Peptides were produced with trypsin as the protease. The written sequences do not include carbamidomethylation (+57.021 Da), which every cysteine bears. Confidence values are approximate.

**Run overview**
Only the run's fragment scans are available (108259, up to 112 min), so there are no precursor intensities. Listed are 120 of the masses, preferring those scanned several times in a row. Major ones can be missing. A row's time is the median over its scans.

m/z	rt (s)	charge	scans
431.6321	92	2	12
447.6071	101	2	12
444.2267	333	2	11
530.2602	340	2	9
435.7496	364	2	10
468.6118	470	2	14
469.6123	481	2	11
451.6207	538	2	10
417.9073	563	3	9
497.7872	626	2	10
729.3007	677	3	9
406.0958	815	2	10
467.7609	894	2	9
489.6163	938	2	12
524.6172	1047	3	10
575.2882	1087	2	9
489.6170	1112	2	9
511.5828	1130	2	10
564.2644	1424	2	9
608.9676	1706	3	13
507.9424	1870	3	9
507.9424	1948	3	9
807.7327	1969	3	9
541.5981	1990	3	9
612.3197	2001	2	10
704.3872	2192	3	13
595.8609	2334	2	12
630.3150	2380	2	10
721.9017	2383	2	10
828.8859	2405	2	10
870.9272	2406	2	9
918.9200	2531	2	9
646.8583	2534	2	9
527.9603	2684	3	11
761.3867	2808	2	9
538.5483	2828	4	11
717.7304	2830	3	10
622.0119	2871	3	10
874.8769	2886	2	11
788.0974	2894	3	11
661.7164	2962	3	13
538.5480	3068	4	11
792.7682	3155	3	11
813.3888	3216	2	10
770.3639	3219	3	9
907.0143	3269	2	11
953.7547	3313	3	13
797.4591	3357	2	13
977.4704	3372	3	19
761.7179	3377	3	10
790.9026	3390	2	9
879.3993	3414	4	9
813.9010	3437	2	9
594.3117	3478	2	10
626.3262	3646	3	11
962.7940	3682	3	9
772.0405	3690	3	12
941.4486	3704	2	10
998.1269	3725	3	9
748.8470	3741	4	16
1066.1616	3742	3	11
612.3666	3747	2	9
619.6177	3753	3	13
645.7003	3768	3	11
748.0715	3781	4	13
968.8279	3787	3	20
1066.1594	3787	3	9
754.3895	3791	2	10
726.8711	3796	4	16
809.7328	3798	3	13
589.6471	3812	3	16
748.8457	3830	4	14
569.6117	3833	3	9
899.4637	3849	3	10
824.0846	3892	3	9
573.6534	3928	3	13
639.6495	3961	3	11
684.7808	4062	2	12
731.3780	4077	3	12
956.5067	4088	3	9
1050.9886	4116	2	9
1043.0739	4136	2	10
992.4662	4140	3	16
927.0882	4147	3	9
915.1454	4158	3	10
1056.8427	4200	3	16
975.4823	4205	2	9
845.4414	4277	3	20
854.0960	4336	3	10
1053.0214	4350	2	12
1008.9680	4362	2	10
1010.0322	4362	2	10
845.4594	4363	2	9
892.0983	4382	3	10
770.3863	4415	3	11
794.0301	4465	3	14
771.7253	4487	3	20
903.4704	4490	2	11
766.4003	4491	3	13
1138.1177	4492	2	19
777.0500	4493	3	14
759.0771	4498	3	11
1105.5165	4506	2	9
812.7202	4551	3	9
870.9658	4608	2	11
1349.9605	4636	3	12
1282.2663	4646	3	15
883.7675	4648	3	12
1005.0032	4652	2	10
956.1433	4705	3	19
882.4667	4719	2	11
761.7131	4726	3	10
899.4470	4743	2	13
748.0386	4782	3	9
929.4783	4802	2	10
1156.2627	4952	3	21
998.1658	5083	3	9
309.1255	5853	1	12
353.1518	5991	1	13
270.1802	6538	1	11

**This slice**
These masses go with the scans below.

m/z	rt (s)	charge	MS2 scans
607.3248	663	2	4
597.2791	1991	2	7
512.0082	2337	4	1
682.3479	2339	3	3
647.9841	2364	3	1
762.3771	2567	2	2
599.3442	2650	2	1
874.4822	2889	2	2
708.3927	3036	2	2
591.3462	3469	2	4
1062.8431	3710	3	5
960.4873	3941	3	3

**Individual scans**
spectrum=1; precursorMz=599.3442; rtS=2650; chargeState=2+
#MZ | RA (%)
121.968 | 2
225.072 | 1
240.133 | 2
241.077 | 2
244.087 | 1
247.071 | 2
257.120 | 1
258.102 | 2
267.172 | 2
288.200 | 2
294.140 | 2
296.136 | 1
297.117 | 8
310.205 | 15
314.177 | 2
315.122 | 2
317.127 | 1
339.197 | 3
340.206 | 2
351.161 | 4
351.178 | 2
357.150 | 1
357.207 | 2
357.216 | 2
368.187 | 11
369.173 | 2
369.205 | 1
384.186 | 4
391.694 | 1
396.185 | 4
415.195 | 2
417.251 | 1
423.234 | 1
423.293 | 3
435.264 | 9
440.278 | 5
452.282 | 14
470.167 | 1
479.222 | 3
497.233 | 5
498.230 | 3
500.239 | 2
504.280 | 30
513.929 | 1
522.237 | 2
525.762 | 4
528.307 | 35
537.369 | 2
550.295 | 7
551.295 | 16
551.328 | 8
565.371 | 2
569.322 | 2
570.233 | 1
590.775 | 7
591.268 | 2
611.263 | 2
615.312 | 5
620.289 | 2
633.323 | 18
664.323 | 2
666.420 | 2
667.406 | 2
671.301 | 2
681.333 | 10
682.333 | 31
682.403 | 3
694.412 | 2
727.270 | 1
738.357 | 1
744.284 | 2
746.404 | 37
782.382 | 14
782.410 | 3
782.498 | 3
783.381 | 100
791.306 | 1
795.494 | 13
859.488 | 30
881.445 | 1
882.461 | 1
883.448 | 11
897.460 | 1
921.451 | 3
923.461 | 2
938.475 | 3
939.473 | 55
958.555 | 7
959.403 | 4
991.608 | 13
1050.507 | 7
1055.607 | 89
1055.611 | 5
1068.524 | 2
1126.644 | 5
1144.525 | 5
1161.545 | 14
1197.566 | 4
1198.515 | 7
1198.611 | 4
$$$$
Top hit: AAPVLLEPIM[Oxidation]K
Est. probability: 99%
Next best: nothing close
Annotation: 504.280 is y4, 633.323 is y5, 746.404 is y6, 859.488 is y7, 958.555 is y8, 1055.611 is y9, 528.307 is y9++, 1126.644 is y10, 240.133 is b3, 339.197 is b4, 452.282 is b5, 565.371 is b6, 694.412 is b7, 569.322 is y5-CH4SO, 615.312 is y5-H2O, 682.403 is y6-CH4SO, 795.494 is y7-CH4SO, 991.608 is y9-CH4SO, 537.369 is a6, 423.293 is PVLL internal
Apparently also in the isolation window: EQGVTMDFIR (2+, m/z 598.29): 288.200 is y2, 435.264 is y3, 550.295 is y4, 681.333 is y5, 782.382 is y6, 881.445 is y7

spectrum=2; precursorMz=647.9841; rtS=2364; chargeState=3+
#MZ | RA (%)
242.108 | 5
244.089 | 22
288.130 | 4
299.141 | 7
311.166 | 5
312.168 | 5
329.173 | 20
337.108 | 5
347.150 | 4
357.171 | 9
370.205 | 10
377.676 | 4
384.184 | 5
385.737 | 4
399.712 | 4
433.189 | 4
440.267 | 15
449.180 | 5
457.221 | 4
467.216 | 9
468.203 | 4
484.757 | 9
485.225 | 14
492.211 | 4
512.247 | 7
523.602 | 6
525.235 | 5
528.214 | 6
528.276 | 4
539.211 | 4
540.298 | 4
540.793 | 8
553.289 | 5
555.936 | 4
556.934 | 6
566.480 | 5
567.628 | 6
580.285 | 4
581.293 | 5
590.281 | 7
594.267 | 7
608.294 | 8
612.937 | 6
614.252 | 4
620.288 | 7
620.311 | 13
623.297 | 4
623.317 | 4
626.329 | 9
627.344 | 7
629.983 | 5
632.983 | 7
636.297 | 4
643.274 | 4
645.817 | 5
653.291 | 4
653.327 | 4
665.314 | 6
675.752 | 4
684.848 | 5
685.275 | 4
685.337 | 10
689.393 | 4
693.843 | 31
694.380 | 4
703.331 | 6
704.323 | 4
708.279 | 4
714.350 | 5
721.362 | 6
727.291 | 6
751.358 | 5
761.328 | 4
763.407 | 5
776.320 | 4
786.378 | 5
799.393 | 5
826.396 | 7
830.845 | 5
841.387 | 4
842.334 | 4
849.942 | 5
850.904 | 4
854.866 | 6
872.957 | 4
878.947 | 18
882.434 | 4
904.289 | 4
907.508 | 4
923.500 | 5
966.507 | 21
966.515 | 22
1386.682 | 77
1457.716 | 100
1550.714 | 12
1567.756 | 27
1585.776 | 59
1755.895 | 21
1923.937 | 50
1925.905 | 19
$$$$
Top hit: GEGLQAFCIPGSVADHRK
Est. probability: 99%
Next best: nothing close
Annotation: 440.267 is y3, 626.329 is y5, 966.515 is y9, 540.298 is y10++, 620.311 is y11++, 1386.682 is y12, 693.843 is y12++, 1457.716 is y13, 1585.776 is y14, 849.942 is y15++, 1755.895 is y16, 244.089 is b3, 357.171 is b4, 485.225 is b5, 703.331 is b7, 684.848 is y12-H2O++, 685.337 is y12-NH3++, 1567.756 is y14-H2O, 467.216 is b5-H2O, 468.203 is b5-NH3, 370.205 is GLQA internal

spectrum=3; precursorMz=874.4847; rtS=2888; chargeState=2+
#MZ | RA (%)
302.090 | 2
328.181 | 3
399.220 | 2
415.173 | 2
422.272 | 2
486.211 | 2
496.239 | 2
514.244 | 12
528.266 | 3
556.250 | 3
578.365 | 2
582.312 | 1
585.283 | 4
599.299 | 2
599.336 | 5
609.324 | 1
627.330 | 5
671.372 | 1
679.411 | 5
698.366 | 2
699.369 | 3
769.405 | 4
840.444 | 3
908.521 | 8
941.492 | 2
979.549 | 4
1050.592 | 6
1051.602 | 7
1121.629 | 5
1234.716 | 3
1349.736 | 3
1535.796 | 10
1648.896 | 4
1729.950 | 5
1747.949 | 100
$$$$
Top hit: VLDADLAAATQTGVFKK
Est. probability: 99%
Next best: nothing close
Annotation: 422.272 is y3, 578.365 is y5, 679.411 is y6, 908.521 is y8, 979.549 is y9, 1050.592 is y10, 1121.629 is y11, 1234.716 is y12, 1349.736 is y13, 1535.796 is y15, 1648.896 is y16, 328.181 is b3, 399.220 is b4, 514.244 is b5, 627.330 is b6, 698.366 is b7, 769.405 is b8, 840.444 is b9, 941.492 is b10, 496.239 is b5-H2O, 609.324 is b6-H2O, 599.336 is a6, 1747.949 is precursor, 1051.602 is y10 isotope

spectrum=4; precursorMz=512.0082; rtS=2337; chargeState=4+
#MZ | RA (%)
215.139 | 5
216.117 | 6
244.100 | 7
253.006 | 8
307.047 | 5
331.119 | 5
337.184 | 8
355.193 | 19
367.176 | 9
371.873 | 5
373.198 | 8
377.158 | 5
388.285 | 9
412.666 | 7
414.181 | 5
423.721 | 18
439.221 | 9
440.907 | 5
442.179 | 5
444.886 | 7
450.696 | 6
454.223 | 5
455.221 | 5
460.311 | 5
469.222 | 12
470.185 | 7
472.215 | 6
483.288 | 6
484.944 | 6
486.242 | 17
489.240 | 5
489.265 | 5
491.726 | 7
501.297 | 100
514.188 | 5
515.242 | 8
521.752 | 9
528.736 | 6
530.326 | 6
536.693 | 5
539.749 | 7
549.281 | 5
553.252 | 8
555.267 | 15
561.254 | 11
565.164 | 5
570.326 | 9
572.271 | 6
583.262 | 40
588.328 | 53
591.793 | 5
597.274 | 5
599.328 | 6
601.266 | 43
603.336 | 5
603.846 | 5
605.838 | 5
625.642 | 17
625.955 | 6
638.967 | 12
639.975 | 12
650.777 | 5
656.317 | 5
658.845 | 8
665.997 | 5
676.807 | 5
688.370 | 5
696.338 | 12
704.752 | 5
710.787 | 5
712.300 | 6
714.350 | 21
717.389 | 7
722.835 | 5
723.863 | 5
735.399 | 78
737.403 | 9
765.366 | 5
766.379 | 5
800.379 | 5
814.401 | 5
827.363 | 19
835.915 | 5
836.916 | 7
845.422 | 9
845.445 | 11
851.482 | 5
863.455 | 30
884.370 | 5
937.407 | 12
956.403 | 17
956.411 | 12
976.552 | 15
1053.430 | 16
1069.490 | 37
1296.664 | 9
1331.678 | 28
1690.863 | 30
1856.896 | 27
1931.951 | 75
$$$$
Top hit: IGWDKNPEELQFSPEKK
Est. probability: 99%
Next best: nothing close
Annotation: 501.297 is y4, 588.328 is y5, 735.399 is y6, 863.455 is y7, 976.552 is y8, 1331.678 is y11, 625.642 is y15+++, 1931.951 is y16, 472.215 is b4, 714.350 is b6, 1069.490 is b9, 591.793 is b10++, 483.288 is y4-H2O, 570.326 is y5-H2O, 717.389 is y6-H2O, 845.445 is y7-H2O, 423.721 is y7-NH3++, 835.915 is y14-H2O++, 1856.896 is y15-H2O, 696.338 is b6-H2O, 337.184 is PEK-H2O internal, 355.193 is PEK internal, 455.221 is DKNP internal, 469.222 is PEEL internal, 470.185 is NPEE internal

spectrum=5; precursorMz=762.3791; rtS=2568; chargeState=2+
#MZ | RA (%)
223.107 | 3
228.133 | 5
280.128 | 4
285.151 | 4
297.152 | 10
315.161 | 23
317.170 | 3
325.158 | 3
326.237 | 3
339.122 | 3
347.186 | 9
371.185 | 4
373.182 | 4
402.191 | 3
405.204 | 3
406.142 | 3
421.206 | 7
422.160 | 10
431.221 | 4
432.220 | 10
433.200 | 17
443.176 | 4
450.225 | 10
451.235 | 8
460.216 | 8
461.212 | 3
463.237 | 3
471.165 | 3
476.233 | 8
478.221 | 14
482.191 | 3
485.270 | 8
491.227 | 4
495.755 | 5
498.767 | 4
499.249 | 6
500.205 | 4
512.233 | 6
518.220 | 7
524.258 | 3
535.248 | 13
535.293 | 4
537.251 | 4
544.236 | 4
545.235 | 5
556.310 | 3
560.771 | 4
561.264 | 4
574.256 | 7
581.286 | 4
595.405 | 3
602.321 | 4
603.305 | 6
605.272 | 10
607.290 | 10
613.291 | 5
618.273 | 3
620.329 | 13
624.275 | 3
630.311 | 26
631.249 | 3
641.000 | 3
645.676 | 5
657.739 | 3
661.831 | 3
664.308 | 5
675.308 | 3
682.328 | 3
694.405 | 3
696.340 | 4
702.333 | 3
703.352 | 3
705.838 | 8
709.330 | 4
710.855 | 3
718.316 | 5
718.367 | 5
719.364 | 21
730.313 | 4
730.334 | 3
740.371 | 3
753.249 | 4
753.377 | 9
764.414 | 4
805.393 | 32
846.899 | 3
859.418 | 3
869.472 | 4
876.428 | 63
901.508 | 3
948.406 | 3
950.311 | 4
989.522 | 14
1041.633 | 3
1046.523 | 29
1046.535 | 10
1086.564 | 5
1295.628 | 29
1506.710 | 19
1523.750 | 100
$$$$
Top hit: LNSYGIASIEEAEK
Est. probability: 99%
Next best: nothing close
Annotation: 347.186 is y3, 476.233 is y4, 605.272 is y5, 718.367 is y6, 805.393 is y7, 876.428 is y8, 989.522 is y9, 1046.535 is y10, 705.838 is y13++, 228.133 is b2, 315.161 is b3, 478.221 is b4, 535.248 is b5, 719.364 is b7, 859.418 is y8-NH3, 297.152 is b3-H2O, 460.216 is b4-H2O, 461.212 is b4-NH3, 518.220 is b5-NH3, 702.333 is b7-NH3, 753.377 is precursor-H2O++, 1523.750 is precursor, 421.206 is SYGI internal

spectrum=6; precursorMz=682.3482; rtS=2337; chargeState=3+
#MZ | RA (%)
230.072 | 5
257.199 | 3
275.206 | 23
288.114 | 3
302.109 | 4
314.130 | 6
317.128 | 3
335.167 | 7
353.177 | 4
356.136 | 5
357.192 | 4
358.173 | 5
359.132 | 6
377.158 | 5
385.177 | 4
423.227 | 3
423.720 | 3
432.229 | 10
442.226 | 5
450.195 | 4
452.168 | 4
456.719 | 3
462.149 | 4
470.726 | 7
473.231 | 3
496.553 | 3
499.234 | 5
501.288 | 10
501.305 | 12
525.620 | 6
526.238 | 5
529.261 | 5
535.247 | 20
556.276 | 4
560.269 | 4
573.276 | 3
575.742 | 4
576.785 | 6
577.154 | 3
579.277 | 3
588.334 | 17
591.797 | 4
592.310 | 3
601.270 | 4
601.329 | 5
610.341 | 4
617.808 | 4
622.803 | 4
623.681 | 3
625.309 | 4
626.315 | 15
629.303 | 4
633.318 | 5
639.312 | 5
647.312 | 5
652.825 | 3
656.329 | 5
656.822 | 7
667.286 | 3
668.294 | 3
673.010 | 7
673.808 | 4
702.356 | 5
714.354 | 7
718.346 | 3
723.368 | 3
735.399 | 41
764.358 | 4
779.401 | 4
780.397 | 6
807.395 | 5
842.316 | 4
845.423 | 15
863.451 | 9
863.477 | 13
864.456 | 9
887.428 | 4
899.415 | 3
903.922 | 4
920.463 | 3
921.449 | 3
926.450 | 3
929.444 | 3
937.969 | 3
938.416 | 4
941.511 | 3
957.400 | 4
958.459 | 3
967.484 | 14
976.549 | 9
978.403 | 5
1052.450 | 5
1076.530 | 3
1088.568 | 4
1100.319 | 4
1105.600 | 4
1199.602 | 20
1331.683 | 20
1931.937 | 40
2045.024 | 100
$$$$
The same neutral mass as scan 4, in a different charge state and at about the same time. Recurring here: that scan's b10++, y4, y5, y6, y7, y8, y11 and y16.
Top hit: IGWDKNPEELQFSPEKK
Est. probability: 99%
Next best: nothing close
Annotation: 275.206 is y2, 501.305 is y4, 588.334 is y5, 735.399 is y6, 863.451 is y7, 432.229 is y7++, 976.549 is y8, 1105.600 is y9, 617.808 is y10++, 1331.683 is y11, 723.368 is y12++, 937.969 is y15++, 1931.937 is y16, 357.192 is b3, 714.354 is b6, 470.726 is b8++, 535.247 is b9++, 591.797 is b10++, 257.199 is y2-H2O, 423.227 is y7-H2O++, 423.720 is y7-NH3++, 1088.568 is y9-NH3, 929.444 is y15-NH3++, 1052.450 is b9-NH3, 526.238 is b9-H2O++, 647.312 is b11-NH3++, 764.358 is b13-NH3++, 2045.024 is precursor, 358.173 is DKN internal, 359.132 is GWD internal, 442.226 is SPEK internal, 864.456 is y7 isotope

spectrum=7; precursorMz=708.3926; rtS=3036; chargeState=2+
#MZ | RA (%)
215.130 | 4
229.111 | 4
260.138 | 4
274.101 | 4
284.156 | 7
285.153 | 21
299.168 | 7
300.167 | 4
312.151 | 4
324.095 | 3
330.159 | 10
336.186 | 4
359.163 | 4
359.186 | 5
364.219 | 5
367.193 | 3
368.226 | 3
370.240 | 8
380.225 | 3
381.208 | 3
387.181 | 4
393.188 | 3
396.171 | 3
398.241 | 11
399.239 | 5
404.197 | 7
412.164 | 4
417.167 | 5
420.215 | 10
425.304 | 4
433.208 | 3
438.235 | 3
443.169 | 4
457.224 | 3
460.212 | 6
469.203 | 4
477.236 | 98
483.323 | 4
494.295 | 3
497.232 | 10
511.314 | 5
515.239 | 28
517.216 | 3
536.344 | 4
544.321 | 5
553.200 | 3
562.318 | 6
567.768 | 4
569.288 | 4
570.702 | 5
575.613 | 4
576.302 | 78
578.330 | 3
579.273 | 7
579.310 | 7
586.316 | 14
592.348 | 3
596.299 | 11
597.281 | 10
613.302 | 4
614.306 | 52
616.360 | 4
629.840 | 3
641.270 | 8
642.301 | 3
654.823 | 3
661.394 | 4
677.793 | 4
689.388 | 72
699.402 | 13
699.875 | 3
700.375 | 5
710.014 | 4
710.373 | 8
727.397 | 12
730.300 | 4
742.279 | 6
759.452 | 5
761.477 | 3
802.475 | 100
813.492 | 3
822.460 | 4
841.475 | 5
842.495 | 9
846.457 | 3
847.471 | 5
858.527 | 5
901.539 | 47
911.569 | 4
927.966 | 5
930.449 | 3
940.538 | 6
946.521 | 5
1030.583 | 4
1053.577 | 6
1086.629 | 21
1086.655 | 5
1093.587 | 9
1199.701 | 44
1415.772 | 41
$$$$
Top hit: SELGQVLLVGGSTR
Est. probability: 99%
Next best: nothing close
Annotation: 420.215 is y4, 477.236 is y5, 576.302 is y6, 689.388 is y7, 802.475 is y8, 901.539 is y9, 1086.629 is y11, 1199.701 is y12, 330.159 is b3, 387.181 is b4, 515.239 is b5, 614.306 is b6, 727.397 is b7, 1053.577 is b11, 460.212 is y5-NH3, 336.186 is y7-H2O++, 312.151 is b3-H2O, 497.232 is b5-H2O, 596.299 is b6-H2O, 597.281 is b6-NH3, 710.373 is b7-NH3, 822.460 is b8-H2O, 359.186 is a4, 586.316 is a6, 699.875 is precursor-NH3++, 1415.772 is precursor, 285.153 is GQV internal, 299.168 is LGQ internal, 425.304 is VLLV internal, 700.375 is precursor-NH3++ isotope

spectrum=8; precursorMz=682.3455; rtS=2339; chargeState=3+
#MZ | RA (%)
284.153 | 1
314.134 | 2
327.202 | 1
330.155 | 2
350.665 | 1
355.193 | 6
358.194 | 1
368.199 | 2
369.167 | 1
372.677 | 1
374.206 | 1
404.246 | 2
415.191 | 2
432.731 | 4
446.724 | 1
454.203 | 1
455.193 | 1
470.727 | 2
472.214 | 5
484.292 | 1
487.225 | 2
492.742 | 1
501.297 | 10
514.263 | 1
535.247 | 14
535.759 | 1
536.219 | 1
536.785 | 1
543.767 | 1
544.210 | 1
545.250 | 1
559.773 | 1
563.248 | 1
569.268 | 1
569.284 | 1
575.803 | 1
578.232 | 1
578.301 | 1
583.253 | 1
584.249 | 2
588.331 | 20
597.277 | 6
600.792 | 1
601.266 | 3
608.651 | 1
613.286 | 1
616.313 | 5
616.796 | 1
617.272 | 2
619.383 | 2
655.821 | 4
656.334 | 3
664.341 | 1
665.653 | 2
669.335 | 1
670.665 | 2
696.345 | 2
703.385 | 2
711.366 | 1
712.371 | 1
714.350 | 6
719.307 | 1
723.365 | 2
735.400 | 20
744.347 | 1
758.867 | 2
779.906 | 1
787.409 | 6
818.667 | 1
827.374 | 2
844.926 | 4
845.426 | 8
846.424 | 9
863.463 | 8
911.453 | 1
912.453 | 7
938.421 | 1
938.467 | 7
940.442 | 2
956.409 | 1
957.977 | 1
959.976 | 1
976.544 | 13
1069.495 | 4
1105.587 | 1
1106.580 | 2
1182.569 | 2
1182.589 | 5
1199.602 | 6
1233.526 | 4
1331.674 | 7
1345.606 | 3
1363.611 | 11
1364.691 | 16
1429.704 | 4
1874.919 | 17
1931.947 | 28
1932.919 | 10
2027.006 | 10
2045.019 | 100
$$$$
The same precursor as scan 6 and at about the same time. The peaks in common include that scan's y5, y6, y7, y8, y9, y11, y12++ and y16.
Top hit: IGWDKNPEELQFSPEKK
Est. probability: 99%
Next best: nothing close
Annotation: 404.246 is y3, 501.297 is y4, 588.331 is y5, 735.400 is y6, 368.199 is y6++, 863.463 is y7, 976.544 is y8, 1105.587 is y9, 1331.674 is y11, 723.365 is y12++, 787.409 is y13++, 844.926 is y14++, 1874.919 is y15, 1931.947 is y16, 472.214 is b4, 714.350 is b6, 940.442 is b8, 470.727 is b8++, 1069.495 is b9, 535.247 is b9++, 1182.569 is b10, 655.821 is b11++, 846.424 is y7-NH3, 957.977 is y16-NH3++, 454.203 is b4-H2O, 696.345 is b6-H2O, 912.453 is a8, 2045.019 is precursor, 314.134 is SPE internal, 355.193 is PEK internal, 487.225 is GWDK internal, 744.347 is PEELQF internal, 845.426 is y14++ isotope

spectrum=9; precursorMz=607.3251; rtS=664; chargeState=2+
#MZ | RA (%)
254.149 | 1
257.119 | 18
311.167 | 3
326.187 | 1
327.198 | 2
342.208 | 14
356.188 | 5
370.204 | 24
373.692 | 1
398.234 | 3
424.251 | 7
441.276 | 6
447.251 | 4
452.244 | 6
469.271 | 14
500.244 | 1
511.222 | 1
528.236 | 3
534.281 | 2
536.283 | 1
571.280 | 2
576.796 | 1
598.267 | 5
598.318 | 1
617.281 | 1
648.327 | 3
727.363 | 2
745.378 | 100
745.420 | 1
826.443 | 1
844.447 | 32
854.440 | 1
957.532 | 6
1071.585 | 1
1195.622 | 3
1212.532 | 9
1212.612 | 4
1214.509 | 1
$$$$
Top hit: AANIVPNSTGAAK
Est. probability: 99%
Next best: nothing close
Annotation: 447.251 is y5, 534.281 is y6, 648.327 is y7, 745.378 is y8, 844.447 is y9, 957.532 is y10, 1071.585 is y11, 536.283 is y11++, 257.119 is b3, 370.204 is b4, 469.271 is b5, 727.363 is y8-H2O, 826.443 is y9-H2O, 452.244 is b5-NH3, 342.208 is a4, 441.276 is a5, 598.318 is precursor-H2O++, 311.167 is VPN internal, 327.198 is NIV internal, 398.234 is ANIV internal, 424.251 is NIVP internal, 528.236 is PNSTGA internal

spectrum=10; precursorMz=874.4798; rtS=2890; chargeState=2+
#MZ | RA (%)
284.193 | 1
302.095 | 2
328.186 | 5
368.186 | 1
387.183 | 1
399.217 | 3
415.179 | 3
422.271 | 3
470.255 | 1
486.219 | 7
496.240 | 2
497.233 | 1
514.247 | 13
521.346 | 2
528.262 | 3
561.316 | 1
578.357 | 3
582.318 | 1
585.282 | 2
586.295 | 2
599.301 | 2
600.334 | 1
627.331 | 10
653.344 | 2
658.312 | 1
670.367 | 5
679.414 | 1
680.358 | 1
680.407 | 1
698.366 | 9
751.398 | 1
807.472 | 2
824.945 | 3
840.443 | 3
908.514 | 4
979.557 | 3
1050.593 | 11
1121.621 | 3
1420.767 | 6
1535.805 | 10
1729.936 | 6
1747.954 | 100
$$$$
The same precursor as scan 3 and at about the same time. The peaks in common include scan 3's y3, y5, y6, y8, y9, y10, y11 and y15.
Top hit: VLDADLAAATQTGVFKK
Est. probability: 99%
Next best: nothing close
Annotation: 422.271 is y3, 521.346 is y4, 578.357 is y5, 679.414 is y6, 807.472 is y7, 908.514 is y8, 979.557 is y9, 1050.593 is y10, 1121.621 is y11, 561.316 is y11++, 1420.767 is y14, 1535.805 is y15, 824.945 is y16++, 328.186 is b3, 399.217 is b4, 514.247 is b5, 627.331 is b6, 698.366 is b7, 840.443 is b9, 496.240 is b5-H2O, 680.358 is b7-H2O, 751.398 is b8-H2O, 1747.954 is precursor, 302.095 is DAD internal, 415.179 is LDAD internal

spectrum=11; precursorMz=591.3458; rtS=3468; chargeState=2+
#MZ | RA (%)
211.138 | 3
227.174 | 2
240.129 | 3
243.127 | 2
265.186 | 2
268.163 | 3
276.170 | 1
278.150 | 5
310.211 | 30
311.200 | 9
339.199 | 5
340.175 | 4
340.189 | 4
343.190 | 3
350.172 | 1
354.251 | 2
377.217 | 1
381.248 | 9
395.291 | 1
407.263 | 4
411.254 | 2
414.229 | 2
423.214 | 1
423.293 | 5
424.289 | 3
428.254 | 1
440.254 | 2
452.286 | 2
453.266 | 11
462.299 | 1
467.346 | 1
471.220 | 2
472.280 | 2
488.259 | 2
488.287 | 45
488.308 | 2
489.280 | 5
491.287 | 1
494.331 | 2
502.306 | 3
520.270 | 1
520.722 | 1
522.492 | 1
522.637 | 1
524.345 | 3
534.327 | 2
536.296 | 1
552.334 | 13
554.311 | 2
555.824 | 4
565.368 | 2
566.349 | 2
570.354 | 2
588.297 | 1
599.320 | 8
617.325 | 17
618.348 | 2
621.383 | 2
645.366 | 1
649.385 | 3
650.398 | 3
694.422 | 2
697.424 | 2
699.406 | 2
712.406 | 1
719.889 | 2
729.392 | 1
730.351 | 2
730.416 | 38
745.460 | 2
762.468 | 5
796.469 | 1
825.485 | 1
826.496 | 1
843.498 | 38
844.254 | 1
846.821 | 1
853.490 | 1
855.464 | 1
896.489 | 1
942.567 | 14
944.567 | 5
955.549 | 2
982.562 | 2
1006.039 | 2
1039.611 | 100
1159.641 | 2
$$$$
Against scan 1, this peptide measures about 16.00 Da lighter. Recurring here: scan 1's b3, b4, b5, b6 and b7. Moved by the same mass: that scan's y4 to 488.287, y5 to 617.325, y6 to 730.416, y7 to 843.498, y8 to 942.567.
Top hit: AAPVLLEPIMK
Est. probability: 99%
Next best: nothing close
Annotation: 278.150 is y2, 488.287 is y4, 617.325 is y5, 730.416 is y6, 843.498 is y7, 942.567 is y8, 1039.611 is y9, 555.824 is y10++, 240.129 is b3, 339.199 is b4, 452.286 is b5, 565.368 is b6, 694.422 is b7, 599.320 is y5-H2O, 712.406 is y6-H2O, 825.485 is y7-H2O, 424.289 is a5, 227.174 is LL internal, 268.163 is APV internal, 310.211 is PVL internal, 381.248 is APVL internal, 423.293 is PVLL internal, 453.266 is LLEP internal, 552.334 is PVLLE internal, 649.385 is PVLLEP internal

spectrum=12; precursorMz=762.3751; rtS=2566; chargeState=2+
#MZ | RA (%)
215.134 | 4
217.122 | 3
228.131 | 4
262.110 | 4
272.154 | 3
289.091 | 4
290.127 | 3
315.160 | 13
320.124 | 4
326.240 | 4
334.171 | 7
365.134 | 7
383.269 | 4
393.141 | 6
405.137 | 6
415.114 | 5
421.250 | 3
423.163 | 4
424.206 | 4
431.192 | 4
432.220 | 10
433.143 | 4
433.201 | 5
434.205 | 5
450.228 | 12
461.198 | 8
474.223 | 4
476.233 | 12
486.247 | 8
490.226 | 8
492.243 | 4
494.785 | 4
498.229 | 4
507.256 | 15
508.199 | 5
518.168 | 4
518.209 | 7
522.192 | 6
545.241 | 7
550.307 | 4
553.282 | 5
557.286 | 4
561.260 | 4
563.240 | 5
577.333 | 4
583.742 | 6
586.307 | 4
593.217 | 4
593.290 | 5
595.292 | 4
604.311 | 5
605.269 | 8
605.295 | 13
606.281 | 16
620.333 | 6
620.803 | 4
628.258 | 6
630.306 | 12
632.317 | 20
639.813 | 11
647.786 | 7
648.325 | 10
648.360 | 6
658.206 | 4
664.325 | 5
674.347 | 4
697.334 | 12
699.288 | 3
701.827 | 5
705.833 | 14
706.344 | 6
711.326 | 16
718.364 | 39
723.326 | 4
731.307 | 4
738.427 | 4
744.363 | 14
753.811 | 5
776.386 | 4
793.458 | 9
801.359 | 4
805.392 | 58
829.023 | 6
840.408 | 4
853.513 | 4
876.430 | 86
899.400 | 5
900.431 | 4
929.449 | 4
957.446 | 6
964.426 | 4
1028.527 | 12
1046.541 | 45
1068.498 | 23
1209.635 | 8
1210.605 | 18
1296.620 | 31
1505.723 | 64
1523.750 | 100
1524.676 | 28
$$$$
The same precursor as scan 5 and at about the same time. Shared peaks include that scan's b3, y4, y5, y6, y7, y8, y10 and y13++.
Top hit: LNSYGIASIEEAEK
Est. probability: 99%
Next best: nothing close
Annotation: 476.233 is y4, 605.269 is y5, 718.364 is y6, 805.392 is y7, 876.430 is y8, 1046.541 is y10, 605.295 is y11++, 1296.620 is y12, 705.833 is y13++, 228.131 is b2, 315.160 is b3, 648.325 is b6, 486.247 is y9-H2O++, 1028.527 is y10-H2O, 639.813 is y12-H2O++, 697.334 is y13-NH3++, 461.198 is b4-NH3, 518.209 is b5-NH3, 630.306 is b6-H2O, 620.333 is a6, 1523.750 is precursor, 334.171 is YGI internal

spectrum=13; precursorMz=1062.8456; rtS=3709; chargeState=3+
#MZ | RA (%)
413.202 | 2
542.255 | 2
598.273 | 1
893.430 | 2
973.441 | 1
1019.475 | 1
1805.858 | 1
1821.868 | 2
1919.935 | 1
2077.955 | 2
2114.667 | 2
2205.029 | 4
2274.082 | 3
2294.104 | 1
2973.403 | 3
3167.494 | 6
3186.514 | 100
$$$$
Top hit: VNAQEGNSLPVSAFKDYVDGTTPSGAAAYEK
Est. probability: 60%
Next best: nothing close
Annotation: 893.430 is y9, 2077.955 is y20, 2274.082 is y22, 2973.403 is y29, 542.255 is b5, 1919.935 is b18, 2294.104 is b22, 3186.514 is precursor

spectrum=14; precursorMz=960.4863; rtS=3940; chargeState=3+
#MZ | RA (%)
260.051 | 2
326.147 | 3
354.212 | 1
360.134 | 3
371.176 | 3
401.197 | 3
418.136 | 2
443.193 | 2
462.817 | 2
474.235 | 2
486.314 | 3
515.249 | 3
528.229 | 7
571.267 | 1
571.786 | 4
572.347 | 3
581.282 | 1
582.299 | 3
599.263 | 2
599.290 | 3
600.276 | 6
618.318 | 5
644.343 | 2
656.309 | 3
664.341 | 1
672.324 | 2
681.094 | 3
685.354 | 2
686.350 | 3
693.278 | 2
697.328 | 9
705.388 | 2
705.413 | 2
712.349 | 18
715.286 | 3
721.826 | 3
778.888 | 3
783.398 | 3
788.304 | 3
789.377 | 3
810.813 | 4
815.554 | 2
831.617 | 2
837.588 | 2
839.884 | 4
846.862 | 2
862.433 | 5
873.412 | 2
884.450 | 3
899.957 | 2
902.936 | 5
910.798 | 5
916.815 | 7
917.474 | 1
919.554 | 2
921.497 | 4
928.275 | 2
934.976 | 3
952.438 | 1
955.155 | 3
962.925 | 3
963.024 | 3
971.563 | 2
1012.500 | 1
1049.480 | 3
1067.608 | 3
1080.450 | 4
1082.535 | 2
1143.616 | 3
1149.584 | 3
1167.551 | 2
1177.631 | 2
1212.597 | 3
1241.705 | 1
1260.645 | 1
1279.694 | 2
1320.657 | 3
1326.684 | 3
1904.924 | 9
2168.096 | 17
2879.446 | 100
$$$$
Top hit: MPPMAAIPTTAGTGSEATQFTIITDTKK
Est. probability: 90%
Next best: nothing close
Annotation: 705.413 is y6, 919.554 is y8, 934.976 is y18++, 2168.096 is y21, 884.450 is y26+++, 528.229 is b5, 599.263 is b6, 712.349 is b7, 1082.535 is b11, 1177.631 is y10-NH3, 783.398 is y14-NH3++, 862.433 is y16-NH3++, 571.267 is a6, 2879.446 is precursor

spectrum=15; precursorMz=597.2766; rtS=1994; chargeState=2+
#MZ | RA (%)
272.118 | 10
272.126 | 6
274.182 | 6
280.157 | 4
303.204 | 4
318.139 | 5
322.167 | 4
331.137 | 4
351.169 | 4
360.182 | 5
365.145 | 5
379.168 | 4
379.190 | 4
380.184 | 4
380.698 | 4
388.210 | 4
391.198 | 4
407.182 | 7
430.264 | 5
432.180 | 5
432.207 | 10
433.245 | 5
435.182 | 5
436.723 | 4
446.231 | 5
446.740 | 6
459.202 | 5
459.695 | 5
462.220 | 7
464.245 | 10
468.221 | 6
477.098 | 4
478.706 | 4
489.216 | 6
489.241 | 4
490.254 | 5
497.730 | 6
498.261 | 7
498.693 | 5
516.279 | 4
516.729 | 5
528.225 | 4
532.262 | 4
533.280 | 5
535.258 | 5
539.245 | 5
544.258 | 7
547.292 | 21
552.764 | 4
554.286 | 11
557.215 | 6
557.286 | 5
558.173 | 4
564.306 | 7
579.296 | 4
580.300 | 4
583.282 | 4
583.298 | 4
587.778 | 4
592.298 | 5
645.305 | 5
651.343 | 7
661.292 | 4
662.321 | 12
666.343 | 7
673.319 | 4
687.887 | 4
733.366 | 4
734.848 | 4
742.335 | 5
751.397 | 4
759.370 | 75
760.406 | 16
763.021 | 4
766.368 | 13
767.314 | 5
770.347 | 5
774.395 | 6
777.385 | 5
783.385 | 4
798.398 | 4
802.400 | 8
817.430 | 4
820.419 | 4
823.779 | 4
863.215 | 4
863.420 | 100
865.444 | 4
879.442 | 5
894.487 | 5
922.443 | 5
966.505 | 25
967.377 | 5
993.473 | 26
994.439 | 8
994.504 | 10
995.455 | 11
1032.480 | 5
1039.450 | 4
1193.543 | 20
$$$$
Top hit: AEAYPDWSVR
Est. probability: 99%
Next best: nothing close
Annotation: 274.182 is y2, 547.292 is y4, 662.321 is y5, 759.370 is y6, 380.184 is y6++, 922.443 is y7, 993.473 is y8, 272.126 is b3, 435.182 is b4, 645.305 is y5-NH3, 742.335 is y6-NH3, 552.764 is y9-H2O++, 1193.543 is precursor

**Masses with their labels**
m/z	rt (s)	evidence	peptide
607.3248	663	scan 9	AANIVPNSTGAAK
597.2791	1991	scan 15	AEAYPDWSVR
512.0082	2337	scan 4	IGWDKNPEELQFSPEKK
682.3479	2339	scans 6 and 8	IGWDKNPEELQFSPEKK
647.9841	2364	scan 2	GEGLQAFCIPGSVADHRK
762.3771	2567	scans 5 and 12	LNSYGIASIEEAEK
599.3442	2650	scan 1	AAPVLLEPIM[Oxidation]K
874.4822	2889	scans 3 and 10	VLDADLAAATQTGVFKK
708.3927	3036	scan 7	SELGQVLLVGGSTR
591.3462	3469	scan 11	AAPVLLEPIMK
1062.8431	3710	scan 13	VNAQEGNSLPVSAFKDYVDGTTPSGAAAYEK (uncertain)
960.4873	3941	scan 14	MPPMAAIPTTAGTGSEATQFTIITDTKK